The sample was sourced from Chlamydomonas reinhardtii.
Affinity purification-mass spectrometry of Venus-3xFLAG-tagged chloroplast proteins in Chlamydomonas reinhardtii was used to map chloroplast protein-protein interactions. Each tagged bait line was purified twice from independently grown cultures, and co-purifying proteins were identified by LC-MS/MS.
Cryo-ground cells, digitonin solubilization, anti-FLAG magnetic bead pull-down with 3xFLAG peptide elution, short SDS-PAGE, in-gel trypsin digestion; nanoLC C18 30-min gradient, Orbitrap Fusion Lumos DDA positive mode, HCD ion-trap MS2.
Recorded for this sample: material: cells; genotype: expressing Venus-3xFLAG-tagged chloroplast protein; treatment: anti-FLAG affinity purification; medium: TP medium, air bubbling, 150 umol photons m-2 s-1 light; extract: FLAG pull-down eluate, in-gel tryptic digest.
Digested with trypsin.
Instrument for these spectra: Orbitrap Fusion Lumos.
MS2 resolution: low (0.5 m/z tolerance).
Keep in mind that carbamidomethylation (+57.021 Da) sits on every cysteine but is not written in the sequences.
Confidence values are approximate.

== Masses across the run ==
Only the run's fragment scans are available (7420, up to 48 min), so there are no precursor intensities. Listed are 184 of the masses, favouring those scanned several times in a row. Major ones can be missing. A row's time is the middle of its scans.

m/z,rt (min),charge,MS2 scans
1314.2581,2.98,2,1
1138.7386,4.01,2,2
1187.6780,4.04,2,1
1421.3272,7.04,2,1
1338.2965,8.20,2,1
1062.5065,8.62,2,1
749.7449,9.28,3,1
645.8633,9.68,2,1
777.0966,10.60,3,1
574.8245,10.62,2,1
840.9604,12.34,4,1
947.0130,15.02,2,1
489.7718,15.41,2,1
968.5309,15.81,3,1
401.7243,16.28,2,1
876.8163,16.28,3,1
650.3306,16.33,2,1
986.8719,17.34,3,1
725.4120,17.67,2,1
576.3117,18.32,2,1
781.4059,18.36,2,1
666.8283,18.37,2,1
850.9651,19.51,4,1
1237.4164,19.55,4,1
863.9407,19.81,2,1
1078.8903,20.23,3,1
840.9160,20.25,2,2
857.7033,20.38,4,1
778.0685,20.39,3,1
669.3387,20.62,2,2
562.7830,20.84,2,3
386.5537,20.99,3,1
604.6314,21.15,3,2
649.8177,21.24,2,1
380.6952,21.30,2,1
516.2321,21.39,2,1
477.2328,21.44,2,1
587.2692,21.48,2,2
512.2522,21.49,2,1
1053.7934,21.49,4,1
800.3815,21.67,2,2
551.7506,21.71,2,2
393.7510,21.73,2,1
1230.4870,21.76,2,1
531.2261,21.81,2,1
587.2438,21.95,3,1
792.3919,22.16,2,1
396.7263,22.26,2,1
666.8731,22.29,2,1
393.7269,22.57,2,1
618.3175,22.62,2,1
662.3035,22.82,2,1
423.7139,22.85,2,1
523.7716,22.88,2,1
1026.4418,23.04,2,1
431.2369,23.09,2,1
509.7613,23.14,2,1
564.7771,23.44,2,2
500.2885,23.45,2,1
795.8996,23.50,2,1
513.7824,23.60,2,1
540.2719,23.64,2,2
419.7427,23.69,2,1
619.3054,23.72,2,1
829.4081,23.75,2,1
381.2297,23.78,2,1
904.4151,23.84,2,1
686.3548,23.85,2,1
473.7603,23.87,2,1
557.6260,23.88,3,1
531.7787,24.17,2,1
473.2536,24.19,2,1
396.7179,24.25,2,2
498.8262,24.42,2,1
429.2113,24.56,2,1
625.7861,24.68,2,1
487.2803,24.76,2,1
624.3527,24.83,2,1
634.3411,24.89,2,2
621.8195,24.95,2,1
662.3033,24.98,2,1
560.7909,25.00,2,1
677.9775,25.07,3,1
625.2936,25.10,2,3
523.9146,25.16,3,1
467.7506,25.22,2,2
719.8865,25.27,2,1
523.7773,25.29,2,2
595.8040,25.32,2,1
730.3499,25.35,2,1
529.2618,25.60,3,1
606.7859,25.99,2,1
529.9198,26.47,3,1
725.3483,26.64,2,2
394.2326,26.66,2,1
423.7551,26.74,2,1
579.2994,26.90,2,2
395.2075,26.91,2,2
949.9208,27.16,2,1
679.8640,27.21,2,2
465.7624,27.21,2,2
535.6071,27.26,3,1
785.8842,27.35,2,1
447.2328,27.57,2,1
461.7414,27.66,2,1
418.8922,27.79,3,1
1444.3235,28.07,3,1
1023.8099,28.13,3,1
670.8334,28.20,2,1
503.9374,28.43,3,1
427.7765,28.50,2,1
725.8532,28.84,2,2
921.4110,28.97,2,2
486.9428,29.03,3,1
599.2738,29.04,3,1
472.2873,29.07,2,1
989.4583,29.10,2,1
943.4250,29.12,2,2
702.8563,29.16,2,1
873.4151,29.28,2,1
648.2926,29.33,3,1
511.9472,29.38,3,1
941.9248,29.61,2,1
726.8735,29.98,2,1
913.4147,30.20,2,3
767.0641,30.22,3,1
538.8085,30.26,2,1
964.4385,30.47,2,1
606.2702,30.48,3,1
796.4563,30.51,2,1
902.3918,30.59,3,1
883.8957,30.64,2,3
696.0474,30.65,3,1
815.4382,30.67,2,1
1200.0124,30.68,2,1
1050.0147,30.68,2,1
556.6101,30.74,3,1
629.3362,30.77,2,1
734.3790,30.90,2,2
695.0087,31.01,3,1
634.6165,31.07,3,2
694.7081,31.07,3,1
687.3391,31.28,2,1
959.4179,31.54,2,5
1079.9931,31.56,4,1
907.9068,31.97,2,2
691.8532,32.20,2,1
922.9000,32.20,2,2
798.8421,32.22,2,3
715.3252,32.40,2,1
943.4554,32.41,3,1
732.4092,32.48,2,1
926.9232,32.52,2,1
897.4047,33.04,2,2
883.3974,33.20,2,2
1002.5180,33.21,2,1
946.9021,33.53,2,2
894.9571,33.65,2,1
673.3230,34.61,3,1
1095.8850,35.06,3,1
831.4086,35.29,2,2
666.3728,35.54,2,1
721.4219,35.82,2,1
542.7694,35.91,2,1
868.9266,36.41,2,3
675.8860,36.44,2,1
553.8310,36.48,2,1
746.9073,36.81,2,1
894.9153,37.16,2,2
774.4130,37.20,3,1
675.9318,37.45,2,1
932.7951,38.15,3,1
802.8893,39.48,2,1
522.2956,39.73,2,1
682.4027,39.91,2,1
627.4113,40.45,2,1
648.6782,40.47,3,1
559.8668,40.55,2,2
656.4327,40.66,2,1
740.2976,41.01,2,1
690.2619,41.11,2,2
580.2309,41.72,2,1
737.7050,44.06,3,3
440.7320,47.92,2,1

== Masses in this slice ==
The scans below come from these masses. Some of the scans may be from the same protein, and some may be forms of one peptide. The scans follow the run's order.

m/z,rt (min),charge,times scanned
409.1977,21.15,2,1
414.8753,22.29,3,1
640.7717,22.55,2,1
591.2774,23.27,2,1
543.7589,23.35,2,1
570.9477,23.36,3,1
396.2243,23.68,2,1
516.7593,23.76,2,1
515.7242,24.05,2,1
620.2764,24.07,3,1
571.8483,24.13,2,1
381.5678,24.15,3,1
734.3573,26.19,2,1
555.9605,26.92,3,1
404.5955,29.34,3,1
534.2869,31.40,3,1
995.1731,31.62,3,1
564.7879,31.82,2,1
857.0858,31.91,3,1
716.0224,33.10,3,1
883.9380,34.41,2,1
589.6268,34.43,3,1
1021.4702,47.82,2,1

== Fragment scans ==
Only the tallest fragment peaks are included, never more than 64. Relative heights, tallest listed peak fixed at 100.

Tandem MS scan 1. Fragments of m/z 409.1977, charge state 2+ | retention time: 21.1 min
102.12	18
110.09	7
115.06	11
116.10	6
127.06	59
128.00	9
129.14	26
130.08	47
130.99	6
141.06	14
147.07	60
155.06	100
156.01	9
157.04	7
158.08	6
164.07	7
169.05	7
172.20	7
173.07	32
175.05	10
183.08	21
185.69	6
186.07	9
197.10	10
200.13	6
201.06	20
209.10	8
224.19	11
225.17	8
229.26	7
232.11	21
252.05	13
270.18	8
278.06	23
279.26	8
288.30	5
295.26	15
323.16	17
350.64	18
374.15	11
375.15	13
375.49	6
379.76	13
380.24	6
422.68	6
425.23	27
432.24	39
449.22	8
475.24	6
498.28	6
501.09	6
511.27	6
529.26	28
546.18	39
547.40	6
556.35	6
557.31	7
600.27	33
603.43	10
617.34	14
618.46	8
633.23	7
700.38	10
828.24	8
Plausible peptides:
#1 EAANGPMK (0.99)
Source protein: Glyceraldehyde-3-phosphate dehydrogenase A, chloroplastic (GAPA, P50362)
Matched peaks:
- 102.12: a1
- 129.14: y1-18
- 130.08: y1-17
- 147.07: y1
- 173.07: a2
- 183.08: b2-18
- 201.06: b2
- 278.06: y2
- 375.15: y3
- 425.23: b5-18
- 432.24: y4
- 529.26: y5-17
- 546.18: y5
- 600.27: y6-17
- 617.34: y6

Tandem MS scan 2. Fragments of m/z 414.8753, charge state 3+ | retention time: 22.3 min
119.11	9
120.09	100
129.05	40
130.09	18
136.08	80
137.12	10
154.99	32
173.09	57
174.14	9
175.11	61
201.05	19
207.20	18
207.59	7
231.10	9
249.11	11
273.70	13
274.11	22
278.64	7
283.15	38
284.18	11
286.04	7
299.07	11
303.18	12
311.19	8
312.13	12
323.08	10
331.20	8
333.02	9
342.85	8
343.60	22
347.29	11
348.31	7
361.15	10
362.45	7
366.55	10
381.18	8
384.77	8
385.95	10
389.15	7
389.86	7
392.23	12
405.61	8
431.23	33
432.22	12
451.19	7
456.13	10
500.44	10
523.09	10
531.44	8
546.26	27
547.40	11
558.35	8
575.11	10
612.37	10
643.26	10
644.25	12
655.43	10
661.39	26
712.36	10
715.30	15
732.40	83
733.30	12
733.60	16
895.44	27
Plausible peptides:
#1 AEFYADDKKR (0.99)
Source protein: Pherophorin-C2 protein (Q3HTK5)
Matched peaks:
- 120.09: F immonium
- 136.08: Y immonium
- 173.09: a2
- 175.11: y1
- 201.05: b2
- 273.70: y4^2
- 303.18: y2
- 331.20: y5^2
- 431.23: y3
- 432.22: y3 isotope
- 546.26: y4
- 547.40: y4 isotope
- 661.39: y5
- 715.30: y6-17
- 732.40: y6
- 733.30: y6 isotope
- 895.44: y7

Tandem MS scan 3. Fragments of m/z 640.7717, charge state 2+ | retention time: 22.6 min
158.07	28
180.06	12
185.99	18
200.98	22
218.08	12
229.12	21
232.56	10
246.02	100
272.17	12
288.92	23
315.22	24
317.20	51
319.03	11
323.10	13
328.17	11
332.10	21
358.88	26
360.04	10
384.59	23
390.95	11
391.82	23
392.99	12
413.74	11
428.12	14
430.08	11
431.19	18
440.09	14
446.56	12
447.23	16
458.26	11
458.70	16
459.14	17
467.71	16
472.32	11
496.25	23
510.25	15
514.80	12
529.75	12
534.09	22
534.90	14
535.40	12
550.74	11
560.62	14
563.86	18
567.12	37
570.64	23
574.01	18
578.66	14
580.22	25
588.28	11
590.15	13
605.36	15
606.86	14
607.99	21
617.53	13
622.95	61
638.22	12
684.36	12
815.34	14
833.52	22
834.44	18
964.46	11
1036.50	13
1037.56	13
Plausible peptides:
#1 MNAMNNASDNAK (0.99)
Source protein: ATP synthase gamma chain, chloroplastic (ATPC, P12113)
Matched peaks:
- 218.08: y2 or a2
- 229.12: b2-17
- 246.02: b2
- 317.20: b3
- 332.10: y3
- 431.19: b4-17
- 447.23: y4
- 534.09: y5 or a5
- 588.28: y6-17
- 605.36: y6
- 833.52: y8
- 964.46: y9

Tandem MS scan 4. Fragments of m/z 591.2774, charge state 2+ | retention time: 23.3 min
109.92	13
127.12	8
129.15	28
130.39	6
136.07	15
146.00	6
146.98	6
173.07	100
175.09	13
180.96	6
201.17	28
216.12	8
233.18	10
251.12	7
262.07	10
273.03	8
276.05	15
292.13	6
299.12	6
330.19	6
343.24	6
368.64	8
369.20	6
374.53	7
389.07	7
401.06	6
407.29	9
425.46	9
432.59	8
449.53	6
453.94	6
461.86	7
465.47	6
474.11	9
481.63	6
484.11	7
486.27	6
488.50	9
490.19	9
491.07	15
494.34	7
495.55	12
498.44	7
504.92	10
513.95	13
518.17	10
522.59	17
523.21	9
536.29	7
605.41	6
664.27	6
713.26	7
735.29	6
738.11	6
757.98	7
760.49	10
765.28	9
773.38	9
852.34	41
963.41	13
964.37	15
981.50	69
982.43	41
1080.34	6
Plausible peptides:
#1 TVESTQEMTR (0.99)
Source protein: Uncharacterized protein (CHLRE_17g744147v5, A0A2K3CS00)
Matched peaks:
- 173.07: a2
- 175.09: y1
- 201.17: b2
- 276.05: y2
- 330.19: b3
- 407.29: y3
- 490.19: a5
- 518.17: b5
- 536.29: y4
- 664.27: y5
- 765.28: y6
- 852.34: y7
- 963.41: y8-18
- 964.37: y8-17
- 981.50: y8
- 982.43: y8 isotope

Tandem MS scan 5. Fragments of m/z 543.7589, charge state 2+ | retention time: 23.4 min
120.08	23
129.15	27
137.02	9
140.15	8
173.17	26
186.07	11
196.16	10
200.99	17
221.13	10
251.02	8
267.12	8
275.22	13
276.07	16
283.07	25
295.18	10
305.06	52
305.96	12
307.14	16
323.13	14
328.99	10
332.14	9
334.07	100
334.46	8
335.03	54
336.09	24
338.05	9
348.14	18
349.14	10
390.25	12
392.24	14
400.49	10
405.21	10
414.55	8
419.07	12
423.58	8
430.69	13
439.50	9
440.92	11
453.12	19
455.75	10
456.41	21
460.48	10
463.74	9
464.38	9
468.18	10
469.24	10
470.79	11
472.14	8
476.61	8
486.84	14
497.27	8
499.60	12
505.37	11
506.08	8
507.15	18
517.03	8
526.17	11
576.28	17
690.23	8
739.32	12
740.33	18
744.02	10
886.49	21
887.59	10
Against scan 2, this peptide measures about 156.10 Da lighter. Recurring here: that scan's b2. Moved by the same mass: that scan's y3 to 275.22 (y2 here), y4 to 390.25 (y3 here), y5 to 505.37 (y4 here), y6 to 576.28 (y5 here), y7 to 739.32 (y6 here).
Plausible peptides:
#1 AEFYADDKK (0.99)
Source protein: Pherophorin-C2 protein (Q3HTK5)
Matched peaks:
- 120.08: F immonium
- 173.17: a2
- 200.99: b2
- 275.22: y2
- 348.14: b3
- 390.25: y3
- 505.37: y4
- 576.28: y5
- 739.32: y6
- 886.49: y7
- 887.59: y7 isotope

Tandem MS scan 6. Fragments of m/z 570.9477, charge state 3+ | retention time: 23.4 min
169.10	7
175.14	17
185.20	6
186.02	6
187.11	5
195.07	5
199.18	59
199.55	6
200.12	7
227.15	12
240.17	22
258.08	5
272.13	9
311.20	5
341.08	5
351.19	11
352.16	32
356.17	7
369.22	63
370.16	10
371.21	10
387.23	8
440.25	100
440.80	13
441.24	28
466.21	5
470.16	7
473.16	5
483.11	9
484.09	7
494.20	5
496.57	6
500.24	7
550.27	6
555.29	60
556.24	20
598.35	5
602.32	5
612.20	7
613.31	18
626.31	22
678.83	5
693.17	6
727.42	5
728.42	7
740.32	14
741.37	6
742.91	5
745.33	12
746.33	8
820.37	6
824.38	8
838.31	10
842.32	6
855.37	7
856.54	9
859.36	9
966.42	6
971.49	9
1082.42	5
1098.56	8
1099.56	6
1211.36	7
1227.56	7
Plausible peptides:
#1 LIEKENEDNADAPPR (0.99)
Source protein: Chromatin-remodelling complex ATPase ISWI2 (CHLRE_12g508150v5, Q4JLR9)
Matched peaks:
- 175.14: y1
- 185.20: y3^2
- 199.18: a2
- 227.15: b2
- 272.13: y2
- 351.19: y3-18
- 352.16: y3-17
- 356.17: b3
- 369.22: y3
- 370.16: y3 isotope
- 440.25: y4
- 466.21: b4-18
- 555.29: y5
- 556.24: y5 isotope
- 613.31: b5
- 626.31: y6
- 727.42: b6
- 740.32: y7
- 741.37: y7 isotope
- 742.91: y13^2
- 855.37: y8
- 856.54: b7
- 966.42: y9-18
- 971.49: b8
- 1098.56: y10
- 1099.56: y10 isotope
- 1227.56: y11

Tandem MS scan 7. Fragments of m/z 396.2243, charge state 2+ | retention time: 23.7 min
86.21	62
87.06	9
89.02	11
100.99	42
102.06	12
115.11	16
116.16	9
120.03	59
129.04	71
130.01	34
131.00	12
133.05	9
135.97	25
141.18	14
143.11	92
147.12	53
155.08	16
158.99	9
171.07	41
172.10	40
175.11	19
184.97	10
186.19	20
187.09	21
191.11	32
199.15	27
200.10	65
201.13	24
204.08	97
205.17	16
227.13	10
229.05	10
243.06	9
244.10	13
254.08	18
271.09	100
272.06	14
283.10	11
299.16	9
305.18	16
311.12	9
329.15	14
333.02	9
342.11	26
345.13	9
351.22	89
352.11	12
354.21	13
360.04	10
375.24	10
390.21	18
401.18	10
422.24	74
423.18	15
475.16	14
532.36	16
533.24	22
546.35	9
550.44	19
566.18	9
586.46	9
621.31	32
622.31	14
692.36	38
Plausible peptides:
#1 VAAQAFGK (0.99)
Source protein: Flagellar associated protein (CHLRE_02g077800v5, A0A2K3E0C1)
Matched peaks:
- 120.03: F immonium
- 129.04: y1-18
- 143.11: a2
- 147.12: y1
- 171.07: b2
- 187.09: y2-17
- 204.08: y2
- 311.12: y6^2
- 351.22: y3
- 352.11: y3 isotope
- 422.24: y4
- 423.18: y4 isotope
- 533.24: y5-17
- 550.44: y5
- 621.31: y6
- 622.31: y6 isotope
- 692.36: y7

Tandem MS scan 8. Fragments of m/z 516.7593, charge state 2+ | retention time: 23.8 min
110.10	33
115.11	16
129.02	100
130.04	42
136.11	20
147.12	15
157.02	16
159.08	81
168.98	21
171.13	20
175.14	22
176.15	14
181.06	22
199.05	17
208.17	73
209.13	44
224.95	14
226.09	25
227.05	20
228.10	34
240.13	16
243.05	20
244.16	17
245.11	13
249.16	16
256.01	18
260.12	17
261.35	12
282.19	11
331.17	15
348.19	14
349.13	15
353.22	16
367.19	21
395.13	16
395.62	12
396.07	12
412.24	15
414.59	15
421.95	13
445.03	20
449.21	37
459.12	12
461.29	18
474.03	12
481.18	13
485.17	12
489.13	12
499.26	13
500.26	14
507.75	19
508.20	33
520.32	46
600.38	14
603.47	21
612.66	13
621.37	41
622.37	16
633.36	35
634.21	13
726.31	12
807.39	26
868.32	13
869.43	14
Plausible peptides:
#1 QPWTATSNK (0.99)
Source protein: FAS1 domain-containing protein (CHLRE_09g394200v5, A0A2K3DDA0)
Matched peaks:
- 129.02: y1-18
- 147.12: y1
- 159.08: W immonium
- 208.17: b2-18
- 226.09: b2
- 331.17: y3-17
- 348.19: y3
- 395.13: b3-17
- 412.24: b3
- 449.21: y4
- 508.20: prec-18^2
- 520.32: y5
- 621.37: y6
- 622.37: y6 isotope
- 807.39: y7
- 868.32: b8-18

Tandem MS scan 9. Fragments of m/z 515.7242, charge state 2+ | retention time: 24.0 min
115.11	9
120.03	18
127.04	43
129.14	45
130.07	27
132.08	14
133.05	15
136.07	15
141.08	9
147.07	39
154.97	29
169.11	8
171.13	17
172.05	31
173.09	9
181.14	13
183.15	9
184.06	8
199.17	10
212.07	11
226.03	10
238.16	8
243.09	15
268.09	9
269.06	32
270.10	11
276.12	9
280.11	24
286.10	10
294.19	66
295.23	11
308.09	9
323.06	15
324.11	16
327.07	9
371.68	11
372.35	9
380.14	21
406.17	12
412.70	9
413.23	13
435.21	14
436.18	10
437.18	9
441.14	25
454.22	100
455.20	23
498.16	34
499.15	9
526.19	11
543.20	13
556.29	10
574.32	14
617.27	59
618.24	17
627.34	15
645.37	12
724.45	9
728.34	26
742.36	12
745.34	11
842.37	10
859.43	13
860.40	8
Plausible peptides:
#1 GNNQYCFK (0.99)
Source protein: Pherophorin-C2 protein (Q3HTK5)
Matched peaks:
- 120.03: F immonium
- 129.14: y1-18
- 136.07: Y immonium
- 147.07: y1
- 154.97: b2-17
- 172.05: b2
- 268.09: b3-18
- 269.06: b3-17
- 276.12: y2-18
- 286.10: b3
- 294.19: y2
- 454.22: y3
- 455.20: y3 isotope
- 617.27: y4
- 618.24: y4 isotope
- 728.34: y5-17
- 745.34: y5
- 842.37: y6-17
- 859.43: y6
- 860.40: y6 isotope

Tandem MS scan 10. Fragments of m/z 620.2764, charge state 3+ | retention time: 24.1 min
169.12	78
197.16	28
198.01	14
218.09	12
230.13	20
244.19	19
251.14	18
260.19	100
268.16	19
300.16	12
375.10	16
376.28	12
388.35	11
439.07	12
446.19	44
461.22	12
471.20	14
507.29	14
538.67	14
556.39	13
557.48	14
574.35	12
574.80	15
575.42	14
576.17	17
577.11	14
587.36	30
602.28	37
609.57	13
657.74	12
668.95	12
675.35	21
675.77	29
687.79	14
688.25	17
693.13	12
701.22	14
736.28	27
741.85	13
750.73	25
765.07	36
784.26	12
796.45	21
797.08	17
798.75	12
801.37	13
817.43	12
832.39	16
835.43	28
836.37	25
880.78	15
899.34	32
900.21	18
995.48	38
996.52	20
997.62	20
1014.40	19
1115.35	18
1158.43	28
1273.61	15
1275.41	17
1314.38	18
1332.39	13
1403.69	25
Plausible peptides:
#1 VPAGCTDYCCTKADLK (0.99)
Source protein: a variant or close relative of Pherophorin-C2 protein (Q3HTK5)
Matched peaks:
- 169.12: a2
- 197.16: b2
- 260.19: y2
- 268.16: b3
- 375.10: y3
- 446.19: y4
- 574.35: y5
- 587.36: y15^3
- 675.35: y6
- 687.79: y11^2
- 701.22: b7
- 796.45: y13^2
- 817.43: y7-18
- 835.43: y7
- 995.48: y8
- 996.52: y8 isotope
- 1158.43: y9
- 1273.61: y10

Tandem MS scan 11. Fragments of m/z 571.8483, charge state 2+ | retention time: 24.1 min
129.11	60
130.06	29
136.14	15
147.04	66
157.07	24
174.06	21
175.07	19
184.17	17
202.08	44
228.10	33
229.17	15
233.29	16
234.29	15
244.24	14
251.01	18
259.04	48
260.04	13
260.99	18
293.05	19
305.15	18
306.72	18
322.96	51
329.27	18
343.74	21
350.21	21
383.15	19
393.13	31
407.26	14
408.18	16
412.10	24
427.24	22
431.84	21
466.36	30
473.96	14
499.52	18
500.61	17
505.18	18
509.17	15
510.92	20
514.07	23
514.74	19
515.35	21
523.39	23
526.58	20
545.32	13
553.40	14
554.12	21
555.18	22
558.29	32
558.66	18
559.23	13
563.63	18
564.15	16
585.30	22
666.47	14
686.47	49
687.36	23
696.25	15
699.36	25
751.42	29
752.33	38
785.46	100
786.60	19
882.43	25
Plausible peptides:
#1 NSGVVKVQALK (0.65)
#2 NSGVVKVQAIK (0.35)
Source protein: Flagellar associated protein (CHLRE_02g077800v5, A0A2K3E0C1)
Matched peaks for the leading candidate:
- 129.11: y1-18
- 147.04: y1
- 174.06: a2
- 202.08: b2
- 259.04: b3
- 343.74: y6^2
- 393.13: y7^2
- 514.74: y10^2
- 558.29: y5
- 585.30: b6
- 686.47: y6
- 687.36: y6 isotope
- 785.46: y7
- 786.60: y7 isotope

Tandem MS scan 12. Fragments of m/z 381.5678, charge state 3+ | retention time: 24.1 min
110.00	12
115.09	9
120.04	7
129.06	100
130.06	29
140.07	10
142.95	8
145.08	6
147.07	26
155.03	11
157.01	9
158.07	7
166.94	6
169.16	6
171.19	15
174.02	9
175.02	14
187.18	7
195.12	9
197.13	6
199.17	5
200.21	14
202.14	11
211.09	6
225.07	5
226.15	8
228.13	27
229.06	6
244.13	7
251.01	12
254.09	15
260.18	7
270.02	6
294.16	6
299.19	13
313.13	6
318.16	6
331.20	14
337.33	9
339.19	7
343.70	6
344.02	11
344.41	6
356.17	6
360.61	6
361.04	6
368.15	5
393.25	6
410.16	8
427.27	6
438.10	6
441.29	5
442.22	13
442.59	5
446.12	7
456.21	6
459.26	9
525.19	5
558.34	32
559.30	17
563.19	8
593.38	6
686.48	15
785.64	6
Plausible peptides:
#1 NSGVVKVQALK (0.65)
#2 NSGVVKVQAIK (0.35)
Source protein: Flagellar associated protein (CHLRE_02g077800v5, A0A2K3E0C1)
Matched peaks for the leading candidate:
- 129.06: y1-18
- 147.07: y1
- 174.02: a2
- 202.14: b2
- 260.18: y2
- 331.20: y3
- 393.25: y7^2
- 441.29: y4-18
- 442.22: b9^2 or y4-17
- 459.26: y4
- 558.34: y5
- 686.48: y6
- 785.64: y7

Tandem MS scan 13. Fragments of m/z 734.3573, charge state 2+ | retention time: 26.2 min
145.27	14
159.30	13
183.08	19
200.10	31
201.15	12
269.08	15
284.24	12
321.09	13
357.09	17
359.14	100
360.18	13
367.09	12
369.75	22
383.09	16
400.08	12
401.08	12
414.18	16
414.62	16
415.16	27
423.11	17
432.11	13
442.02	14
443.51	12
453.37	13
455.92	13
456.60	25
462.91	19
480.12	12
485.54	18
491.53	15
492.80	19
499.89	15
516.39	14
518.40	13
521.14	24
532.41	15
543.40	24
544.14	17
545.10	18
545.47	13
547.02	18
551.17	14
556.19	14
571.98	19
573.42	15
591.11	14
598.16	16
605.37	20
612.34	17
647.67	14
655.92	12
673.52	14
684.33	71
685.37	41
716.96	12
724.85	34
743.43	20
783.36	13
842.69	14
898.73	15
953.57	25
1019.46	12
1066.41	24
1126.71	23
Plausible peptides:
#1 AQSDPEGVPLDPSR (0.99)
Source protein: NAD(P)-binding domain-containing protein (CHLRE_06g274650v5, A0A2K3DNJ3)
Matched peaks:
- 183.08: b2-17
- 200.10: b2
- 269.08: b3-18
- 359.14: y3
- 360.18: y3 isotope
- 684.33: y6
- 685.37: y6 isotope
- 783.36: y7
- 1066.41: y10

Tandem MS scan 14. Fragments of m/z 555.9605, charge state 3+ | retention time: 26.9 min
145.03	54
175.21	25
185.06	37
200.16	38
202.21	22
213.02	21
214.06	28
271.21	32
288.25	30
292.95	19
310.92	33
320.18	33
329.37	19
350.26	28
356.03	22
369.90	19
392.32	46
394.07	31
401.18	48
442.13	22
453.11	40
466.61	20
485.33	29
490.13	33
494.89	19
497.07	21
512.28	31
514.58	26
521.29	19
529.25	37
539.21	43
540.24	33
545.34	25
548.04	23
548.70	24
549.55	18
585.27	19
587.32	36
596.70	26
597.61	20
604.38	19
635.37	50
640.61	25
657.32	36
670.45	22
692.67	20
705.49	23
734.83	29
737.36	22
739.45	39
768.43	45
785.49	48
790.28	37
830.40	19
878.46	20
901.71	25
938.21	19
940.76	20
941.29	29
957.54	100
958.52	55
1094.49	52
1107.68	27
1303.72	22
Plausible peptides:
#1 SGSNLLHGDQQQLLR (0.99)
Source protein: ubiquitinyl hydrolase 1 (CHLRE_14g629300v5, A0A2K3CYM2)
Matched peaks:
- 145.03: b2
- 214.06: b3-18
- 288.25: y2
- 329.37: y5^2
- 401.18: y3
- 512.28: y4-17
- 529.25: y4
- 548.04: y9^2
- 604.38: y10^2
- 657.32: y5
- 737.36: b14-18^2
- 785.49: y6
- 790.28: y14^2
- 957.54: y8
- 958.52: y8 isotope
- 1094.49: y9

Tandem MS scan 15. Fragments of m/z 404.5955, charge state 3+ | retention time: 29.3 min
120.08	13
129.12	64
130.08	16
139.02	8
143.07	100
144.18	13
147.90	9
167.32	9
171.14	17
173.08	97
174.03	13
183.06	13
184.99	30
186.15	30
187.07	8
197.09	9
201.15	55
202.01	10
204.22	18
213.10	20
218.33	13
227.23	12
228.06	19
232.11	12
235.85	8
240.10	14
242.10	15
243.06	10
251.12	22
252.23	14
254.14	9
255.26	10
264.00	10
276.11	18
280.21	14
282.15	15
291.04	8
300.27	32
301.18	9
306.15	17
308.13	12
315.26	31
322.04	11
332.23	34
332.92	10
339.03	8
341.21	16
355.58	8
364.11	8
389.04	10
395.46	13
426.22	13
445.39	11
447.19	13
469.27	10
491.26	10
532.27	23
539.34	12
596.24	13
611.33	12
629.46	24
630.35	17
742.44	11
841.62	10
Plausible peptides:
#1 AVSLVLPSLKGK (0.99)
Source protein: Glyceraldehyde-3-phosphate dehydrogenase A, chloroplastic (GAPA, P50362)
Matched peaks:
- 129.12: y1-18
- 143.07: a2
- 171.14: b2
- 204.22: y2
- 235.85: b5^2
- 315.26: y6^2
- 332.23: y3
- 445.39: y4
- 532.27: y5
- 629.46: y6
- 742.44: y7
- 841.62: y8

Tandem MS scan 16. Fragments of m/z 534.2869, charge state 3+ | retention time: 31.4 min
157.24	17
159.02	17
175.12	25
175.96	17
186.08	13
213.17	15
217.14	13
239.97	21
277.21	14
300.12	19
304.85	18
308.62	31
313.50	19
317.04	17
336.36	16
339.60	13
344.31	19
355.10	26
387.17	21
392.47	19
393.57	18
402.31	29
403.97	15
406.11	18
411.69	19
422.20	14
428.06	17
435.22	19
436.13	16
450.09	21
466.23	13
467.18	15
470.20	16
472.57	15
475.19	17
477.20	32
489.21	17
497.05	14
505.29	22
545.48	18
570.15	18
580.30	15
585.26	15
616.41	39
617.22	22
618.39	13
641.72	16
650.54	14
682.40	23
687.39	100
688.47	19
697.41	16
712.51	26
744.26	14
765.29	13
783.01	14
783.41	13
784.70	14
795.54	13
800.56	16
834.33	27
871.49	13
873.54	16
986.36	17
Plausible peptides:
#1 QQDIMNAIAAKLER (0.99)
Source protein: Chromatin-remodelling complex ATPase ISWI2 (CHLRE_12g508150v5, Q4JLR9)
Matched peaks:
- 175.12: y1
- 308.62: y5^2 or b5^2
- 355.10: b3-17
- 545.48: y4
- 616.41: y5
- 687.39: y6
- 688.47: y6 isotope
- 800.56: y7
- 871.49: y8

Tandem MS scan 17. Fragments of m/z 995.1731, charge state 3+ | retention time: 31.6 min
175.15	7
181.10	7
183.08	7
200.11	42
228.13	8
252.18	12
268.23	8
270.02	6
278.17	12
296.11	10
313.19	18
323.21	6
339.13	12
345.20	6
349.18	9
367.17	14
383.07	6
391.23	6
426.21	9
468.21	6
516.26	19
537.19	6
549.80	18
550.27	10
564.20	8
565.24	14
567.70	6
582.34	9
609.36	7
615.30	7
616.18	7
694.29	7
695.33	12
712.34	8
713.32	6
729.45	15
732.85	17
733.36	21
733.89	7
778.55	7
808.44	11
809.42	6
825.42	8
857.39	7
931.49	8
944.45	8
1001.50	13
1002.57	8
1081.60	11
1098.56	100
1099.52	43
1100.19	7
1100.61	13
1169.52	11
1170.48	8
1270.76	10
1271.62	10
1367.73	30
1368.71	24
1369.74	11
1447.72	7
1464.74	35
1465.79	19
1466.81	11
Plausible peptides:
#1 AQILANTILSGCYNPPTAPGSQNVGNAVR (0.99)
Source protein: FAS1 domain-containing protein (CHLRE_09g394200v5, A0A2K3DDA0)
Matched peaks:
- 175.15: y1
- 183.08: b2-17
- 200.11: b2
- 296.11: b3-17
- 313.19: b3
- 345.20: y3
- 426.21: b4
- 516.26: y5
- 549.80: y11^2
- 615.30: y6
- 694.29: b7-18
- 695.33: b7-17
- 729.45: y7
- 733.36: y15^2
- 808.44: b8-17
- 809.42: b8-17 isotope
- 825.42: b8
- 944.45: y9
- 1001.50: y10
- 1002.57: y10 isotope
- 1081.60: y11-17
- 1098.56: y11
- 1099.52: y11 isotope
- 1169.52: y12
- 1170.48: y12 isotope
- 1270.76: y13 or y25-18^2
- 1367.73: y14
- 1368.71: y14 isotope
- 1464.74: y15
- 1465.79: y15 isotope

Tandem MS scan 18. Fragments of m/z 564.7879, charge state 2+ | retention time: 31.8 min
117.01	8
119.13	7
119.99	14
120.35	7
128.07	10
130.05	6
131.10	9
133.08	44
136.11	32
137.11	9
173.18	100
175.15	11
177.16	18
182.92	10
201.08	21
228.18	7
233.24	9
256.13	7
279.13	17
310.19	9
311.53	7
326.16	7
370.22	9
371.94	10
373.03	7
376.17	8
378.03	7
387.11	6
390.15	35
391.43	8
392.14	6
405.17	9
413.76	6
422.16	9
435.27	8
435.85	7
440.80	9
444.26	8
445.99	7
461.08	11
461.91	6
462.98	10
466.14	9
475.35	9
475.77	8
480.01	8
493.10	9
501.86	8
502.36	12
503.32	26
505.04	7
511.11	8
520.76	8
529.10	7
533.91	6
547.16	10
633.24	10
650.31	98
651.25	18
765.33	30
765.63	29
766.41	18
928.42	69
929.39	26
Plausible peptides:
#1 SIYDFLSQR (0.99)
Source protein: a variant or close relative of FAS1 domain-containing protein (CHLRE_09g394200v5, A0A2K3DDA0)
Matched peaks:
- 119.99: F immonium
- 136.11: Y immonium
- 173.18: a2
- 175.15: y1
- 201.08: b2
- 390.15: y3
- 461.08: b4-18
- 503.32: y4
- 650.31: y5
- 651.25: y5 isotope
- 765.33: y6
- 928.42: y7
- 929.39: y7 isotope

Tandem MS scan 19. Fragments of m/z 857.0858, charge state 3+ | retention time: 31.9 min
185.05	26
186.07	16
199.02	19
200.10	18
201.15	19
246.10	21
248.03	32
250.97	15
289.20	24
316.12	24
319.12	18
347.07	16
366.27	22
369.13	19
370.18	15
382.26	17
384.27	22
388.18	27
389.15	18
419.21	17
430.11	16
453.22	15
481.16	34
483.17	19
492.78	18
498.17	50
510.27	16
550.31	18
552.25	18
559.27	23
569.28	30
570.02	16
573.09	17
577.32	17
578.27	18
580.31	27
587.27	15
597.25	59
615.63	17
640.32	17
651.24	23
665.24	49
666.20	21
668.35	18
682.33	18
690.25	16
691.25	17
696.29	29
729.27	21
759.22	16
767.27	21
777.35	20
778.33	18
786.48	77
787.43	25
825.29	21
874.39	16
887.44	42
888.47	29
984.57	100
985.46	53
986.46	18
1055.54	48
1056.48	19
Plausible peptides:
#1 IAFSGTPMSYADCIAPTGGANVVAAK (0.90)
Source protein: FAS1 domain-containing protein (CHLRE_09g394200v5, A0A2K3DDA0)
Matched peaks:
- 185.05: b2
- 201.15: y2-17
- 289.20: y3
- 388.18: y4
- 419.21: b4
- 492.78: y11^2
- 559.27: b6-18
- 577.32: b6
- 665.24: y14^2
- 729.27: y8
- 777.35: a8
- 786.48: y9
- 787.43: y9 isotope
- 887.44: y10
- 888.47: y10 isotope
- 984.57: y11
- 985.46: y11 isotope
- 1055.54: y12
- 1056.48: y12 isotope

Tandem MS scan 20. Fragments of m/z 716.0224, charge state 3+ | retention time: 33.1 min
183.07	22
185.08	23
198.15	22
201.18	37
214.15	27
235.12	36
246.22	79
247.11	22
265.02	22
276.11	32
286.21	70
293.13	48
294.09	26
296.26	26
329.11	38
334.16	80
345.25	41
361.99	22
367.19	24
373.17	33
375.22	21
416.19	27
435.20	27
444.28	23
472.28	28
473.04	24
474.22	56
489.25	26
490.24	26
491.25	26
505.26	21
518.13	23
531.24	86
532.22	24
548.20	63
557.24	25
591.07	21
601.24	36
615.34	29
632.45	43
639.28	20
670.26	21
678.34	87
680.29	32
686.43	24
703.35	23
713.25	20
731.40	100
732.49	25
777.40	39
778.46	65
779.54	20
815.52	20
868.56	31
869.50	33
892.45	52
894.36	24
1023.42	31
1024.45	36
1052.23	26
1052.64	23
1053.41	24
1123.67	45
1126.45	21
Plausible peptides:
#1 KIEFNVYEACDVFGEVVK (0.99)
Source protein: Pherophorin-C2 protein (Q3HTK5)
Matched peaks:
- 214.15: a2
- 246.22: y2
- 345.25: y3
- 474.22: y4
- 531.24: y5
- 532.22: y5 isotope
- 548.20: b9^2
- 615.34: b5-17
- 632.45: b5
- 678.34: y6
- 703.35: a6
- 731.40: b6
- 732.49: b6 isotope
- 777.40: y7
- 892.45: y8
- 894.36: b7
- 1023.42: b8
- 1052.64: y9
- 1123.67: y10

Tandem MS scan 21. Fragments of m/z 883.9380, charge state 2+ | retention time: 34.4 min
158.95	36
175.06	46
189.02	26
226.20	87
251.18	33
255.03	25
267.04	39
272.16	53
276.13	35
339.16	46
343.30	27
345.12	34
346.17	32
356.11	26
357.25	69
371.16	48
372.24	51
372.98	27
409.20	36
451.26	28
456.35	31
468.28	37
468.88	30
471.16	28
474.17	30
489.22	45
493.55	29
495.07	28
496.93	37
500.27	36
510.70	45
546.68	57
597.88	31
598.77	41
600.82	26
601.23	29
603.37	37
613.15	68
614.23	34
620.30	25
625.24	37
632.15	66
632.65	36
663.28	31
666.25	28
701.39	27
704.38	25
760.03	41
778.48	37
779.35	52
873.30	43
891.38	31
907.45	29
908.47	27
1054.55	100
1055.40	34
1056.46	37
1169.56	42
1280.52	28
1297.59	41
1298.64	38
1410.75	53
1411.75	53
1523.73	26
Plausible peptides:
#1 MPQLQDFQFFNVPR (0.99)
Source protein: Chromatin-remodelling complex ATPase ISWI2 (CHLRE_12g508150v5, Q4JLR9)
Matched peaks:
- 175.06: y1
- 255.03: y2-17
- 272.16: y2
- 339.16: b3-18
- 357.25: b3
- 371.16: y3
- 779.35: y6
- 907.45: y7
- 1054.55: y8
- 1055.40: y8 isotope
- 1169.56: y9
- 1280.52: y10-17
- 1297.59: y10
- 1298.64: y10 isotope
- 1410.75: y11
- 1411.75: y11 isotope

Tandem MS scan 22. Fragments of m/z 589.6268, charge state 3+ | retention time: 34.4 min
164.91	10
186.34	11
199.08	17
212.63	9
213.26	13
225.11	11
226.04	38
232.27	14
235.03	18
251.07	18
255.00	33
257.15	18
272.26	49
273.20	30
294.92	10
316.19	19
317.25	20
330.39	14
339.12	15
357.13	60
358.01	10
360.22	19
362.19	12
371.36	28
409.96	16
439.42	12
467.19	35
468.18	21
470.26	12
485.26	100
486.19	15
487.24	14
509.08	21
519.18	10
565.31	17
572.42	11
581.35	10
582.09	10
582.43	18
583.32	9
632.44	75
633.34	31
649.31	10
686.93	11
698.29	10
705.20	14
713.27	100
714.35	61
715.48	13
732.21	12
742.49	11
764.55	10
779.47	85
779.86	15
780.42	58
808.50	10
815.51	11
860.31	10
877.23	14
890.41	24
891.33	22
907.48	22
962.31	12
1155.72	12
The same neutral mass as scan 21, in a different charge state and at about the same time. The peaks in common include scan 21's b3, y2, y3, y6 and y7.
Plausible peptides:
#1 MPQLQDFQFFNVPR (0.99)
Source protein: Chromatin-remodelling complex ATPase ISWI2 (CHLRE_12g508150v5, Q4JLR9)
Matched peaks:
- 186.34: y3^2
- 272.26: y2
- 339.12: b3-18
- 357.13: b3
- 358.01: b3 isotope
- 371.36: y3
- 467.19: y4-18
- 470.26: b4
- 485.26: y4
- 486.19: y4 isotope
- 581.35: b5-17
- 632.44: y5
- 633.34: y5 isotope
- 649.31: y10^2
- 713.27: b6
- 779.47: y6
- 860.31: b7
- 907.48: y7

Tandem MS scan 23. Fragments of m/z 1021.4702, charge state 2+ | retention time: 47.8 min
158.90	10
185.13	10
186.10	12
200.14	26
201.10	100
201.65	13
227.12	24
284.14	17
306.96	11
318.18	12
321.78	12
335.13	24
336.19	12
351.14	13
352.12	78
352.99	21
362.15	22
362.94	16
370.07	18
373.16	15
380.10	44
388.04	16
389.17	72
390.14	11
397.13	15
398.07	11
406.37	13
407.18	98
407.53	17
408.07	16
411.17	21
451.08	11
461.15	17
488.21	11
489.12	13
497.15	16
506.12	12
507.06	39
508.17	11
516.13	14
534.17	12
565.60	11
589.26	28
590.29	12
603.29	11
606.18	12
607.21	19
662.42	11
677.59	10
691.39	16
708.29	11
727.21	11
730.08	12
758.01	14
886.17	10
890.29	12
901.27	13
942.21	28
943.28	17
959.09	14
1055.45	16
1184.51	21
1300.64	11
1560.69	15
Plausible peptides:
#1 LAAPEGGFDELAYPEFCR (0.90)
Source protein: Uncharacterized protein (CHLRE_03g183400v5, A8JH83)
Matched peaks:
- 185.13: b2
- 335.13: y2 or b4-18
- 708.29: y5
- 942.21: y7
- 943.28: y7 isotope
- 1055.45: y8
- 1184.51: y9
- 1560.69: b15 or y13

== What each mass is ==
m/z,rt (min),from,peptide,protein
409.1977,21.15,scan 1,EAANGPMK,GAPA
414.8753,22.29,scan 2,AEFYADDKKR,Pherophorin-C2 protein (Q3HTK5)
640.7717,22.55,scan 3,MNAMNNASDNAK,ATPC
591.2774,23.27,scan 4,TVESTQEMTR,Uncharacterized protein (A0A2K3CS00)
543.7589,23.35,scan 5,AEFYADDKK,Pherophorin-C2 protein (Q3HTK5)
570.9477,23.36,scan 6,LIEKENEDNADAPPR,Chromatin-remodelling complex ATPase ISWI2 (Q4JLR9)
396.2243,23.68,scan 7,VAAQAFGK,Flagellar associated protein (A0A2K3E0C1)
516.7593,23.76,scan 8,QPWTATSNK,FAS1 domain-containing protein (A0A2K3DDA0)
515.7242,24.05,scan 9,GNNQYCFK,Pherophorin-C2 protein (Q3HTK5)
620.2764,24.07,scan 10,VPAGCTDYCCTKADLK,a variant or close relative of Pherophorin-C2 protein (Q3HTK5)
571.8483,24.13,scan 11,NSGVVKVQALK (I or L uncertain),Flagellar associated protein (A0A2K3E0C1)
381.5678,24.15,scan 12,NSGVVKVQALK (I or L uncertain),Flagellar associated protein (A0A2K3E0C1)
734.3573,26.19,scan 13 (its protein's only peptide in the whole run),AQSDPEGVPLDPSR,NAD(P)-binding domain-containing protein (A0A2K3DNJ3) (rests on one peptide)
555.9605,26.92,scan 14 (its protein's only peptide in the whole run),SGSNLLHGDQQQLLR,ubiquitinyl hydrolase 1 (A0A2K3CYM2) (rests on one peptide)
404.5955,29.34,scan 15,AVSLVLPSLKGK,GAPA
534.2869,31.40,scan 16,QQDIMNAIAAKLER,Chromatin-remodelling complex ATPase ISWI2 (Q4JLR9)
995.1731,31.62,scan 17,AQILANTILSGCYNPPTAPGSQNVGNAVR,FAS1 domain-containing protein (A0A2K3DDA0)
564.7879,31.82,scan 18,SIYDFLSQR,a variant or close relative of FAS1 domain-containing protein (A0A2K3DDA0)
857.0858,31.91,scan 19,IAFSGTPMSYADCIAPTGGANVVAAK,FAS1 domain-containing protein (A0A2K3DDA0)
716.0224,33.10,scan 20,KIEFNVYEACDVFGEVVK,Pherophorin-C2 protein (Q3HTK5)
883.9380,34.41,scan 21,MPQLQDFQFFNVPR,Chromatin-remodelling complex ATPase ISWI2 (Q4JLR9)
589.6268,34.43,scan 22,MPQLQDFQFFNVPR,Chromatin-remodelling complex ATPase ISWI2 (Q4JLR9)
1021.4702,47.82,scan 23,LAAPEGGFDELAYPEFCR,Uncharacterized protein (A8JH83)

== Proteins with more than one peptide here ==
- Scans 1 and 15: 2 peptides of Glyceraldehyde-3-phosphate dehydrogenase A, chloroplastic (GAPA, P50362). These scans cover residues 253-264 and 301-308 of its 374 residues.
- Scans 2, 5, 9, 10 and 20: 5 peptides of Pherophorin-C2 protein (Q3HTK5) or of its close relatives.
- Scans 6, 16, 21 and 22: 3 peptides of Chromatin-remodelling complex ATPase ISWI2 (CHLRE_12g508150v5, Q4JLR9). These scans cover residues 768-781, 918-931 and 1008-1022 of its 1086 residues.
- Scans 7, 11 and 12: 2 peptides of Flagellar associated protein (CHLRE_02g077800v5, A0A2K3E0C1). These scans cover residues 205-212 and 690-700 of its 813 residues.
- Scans 8, 17, 18 and 19: 4 peptides of FAS1 domain-containing protein (CHLRE_09g394200v5, A0A2K3DDA0) or of its close relatives.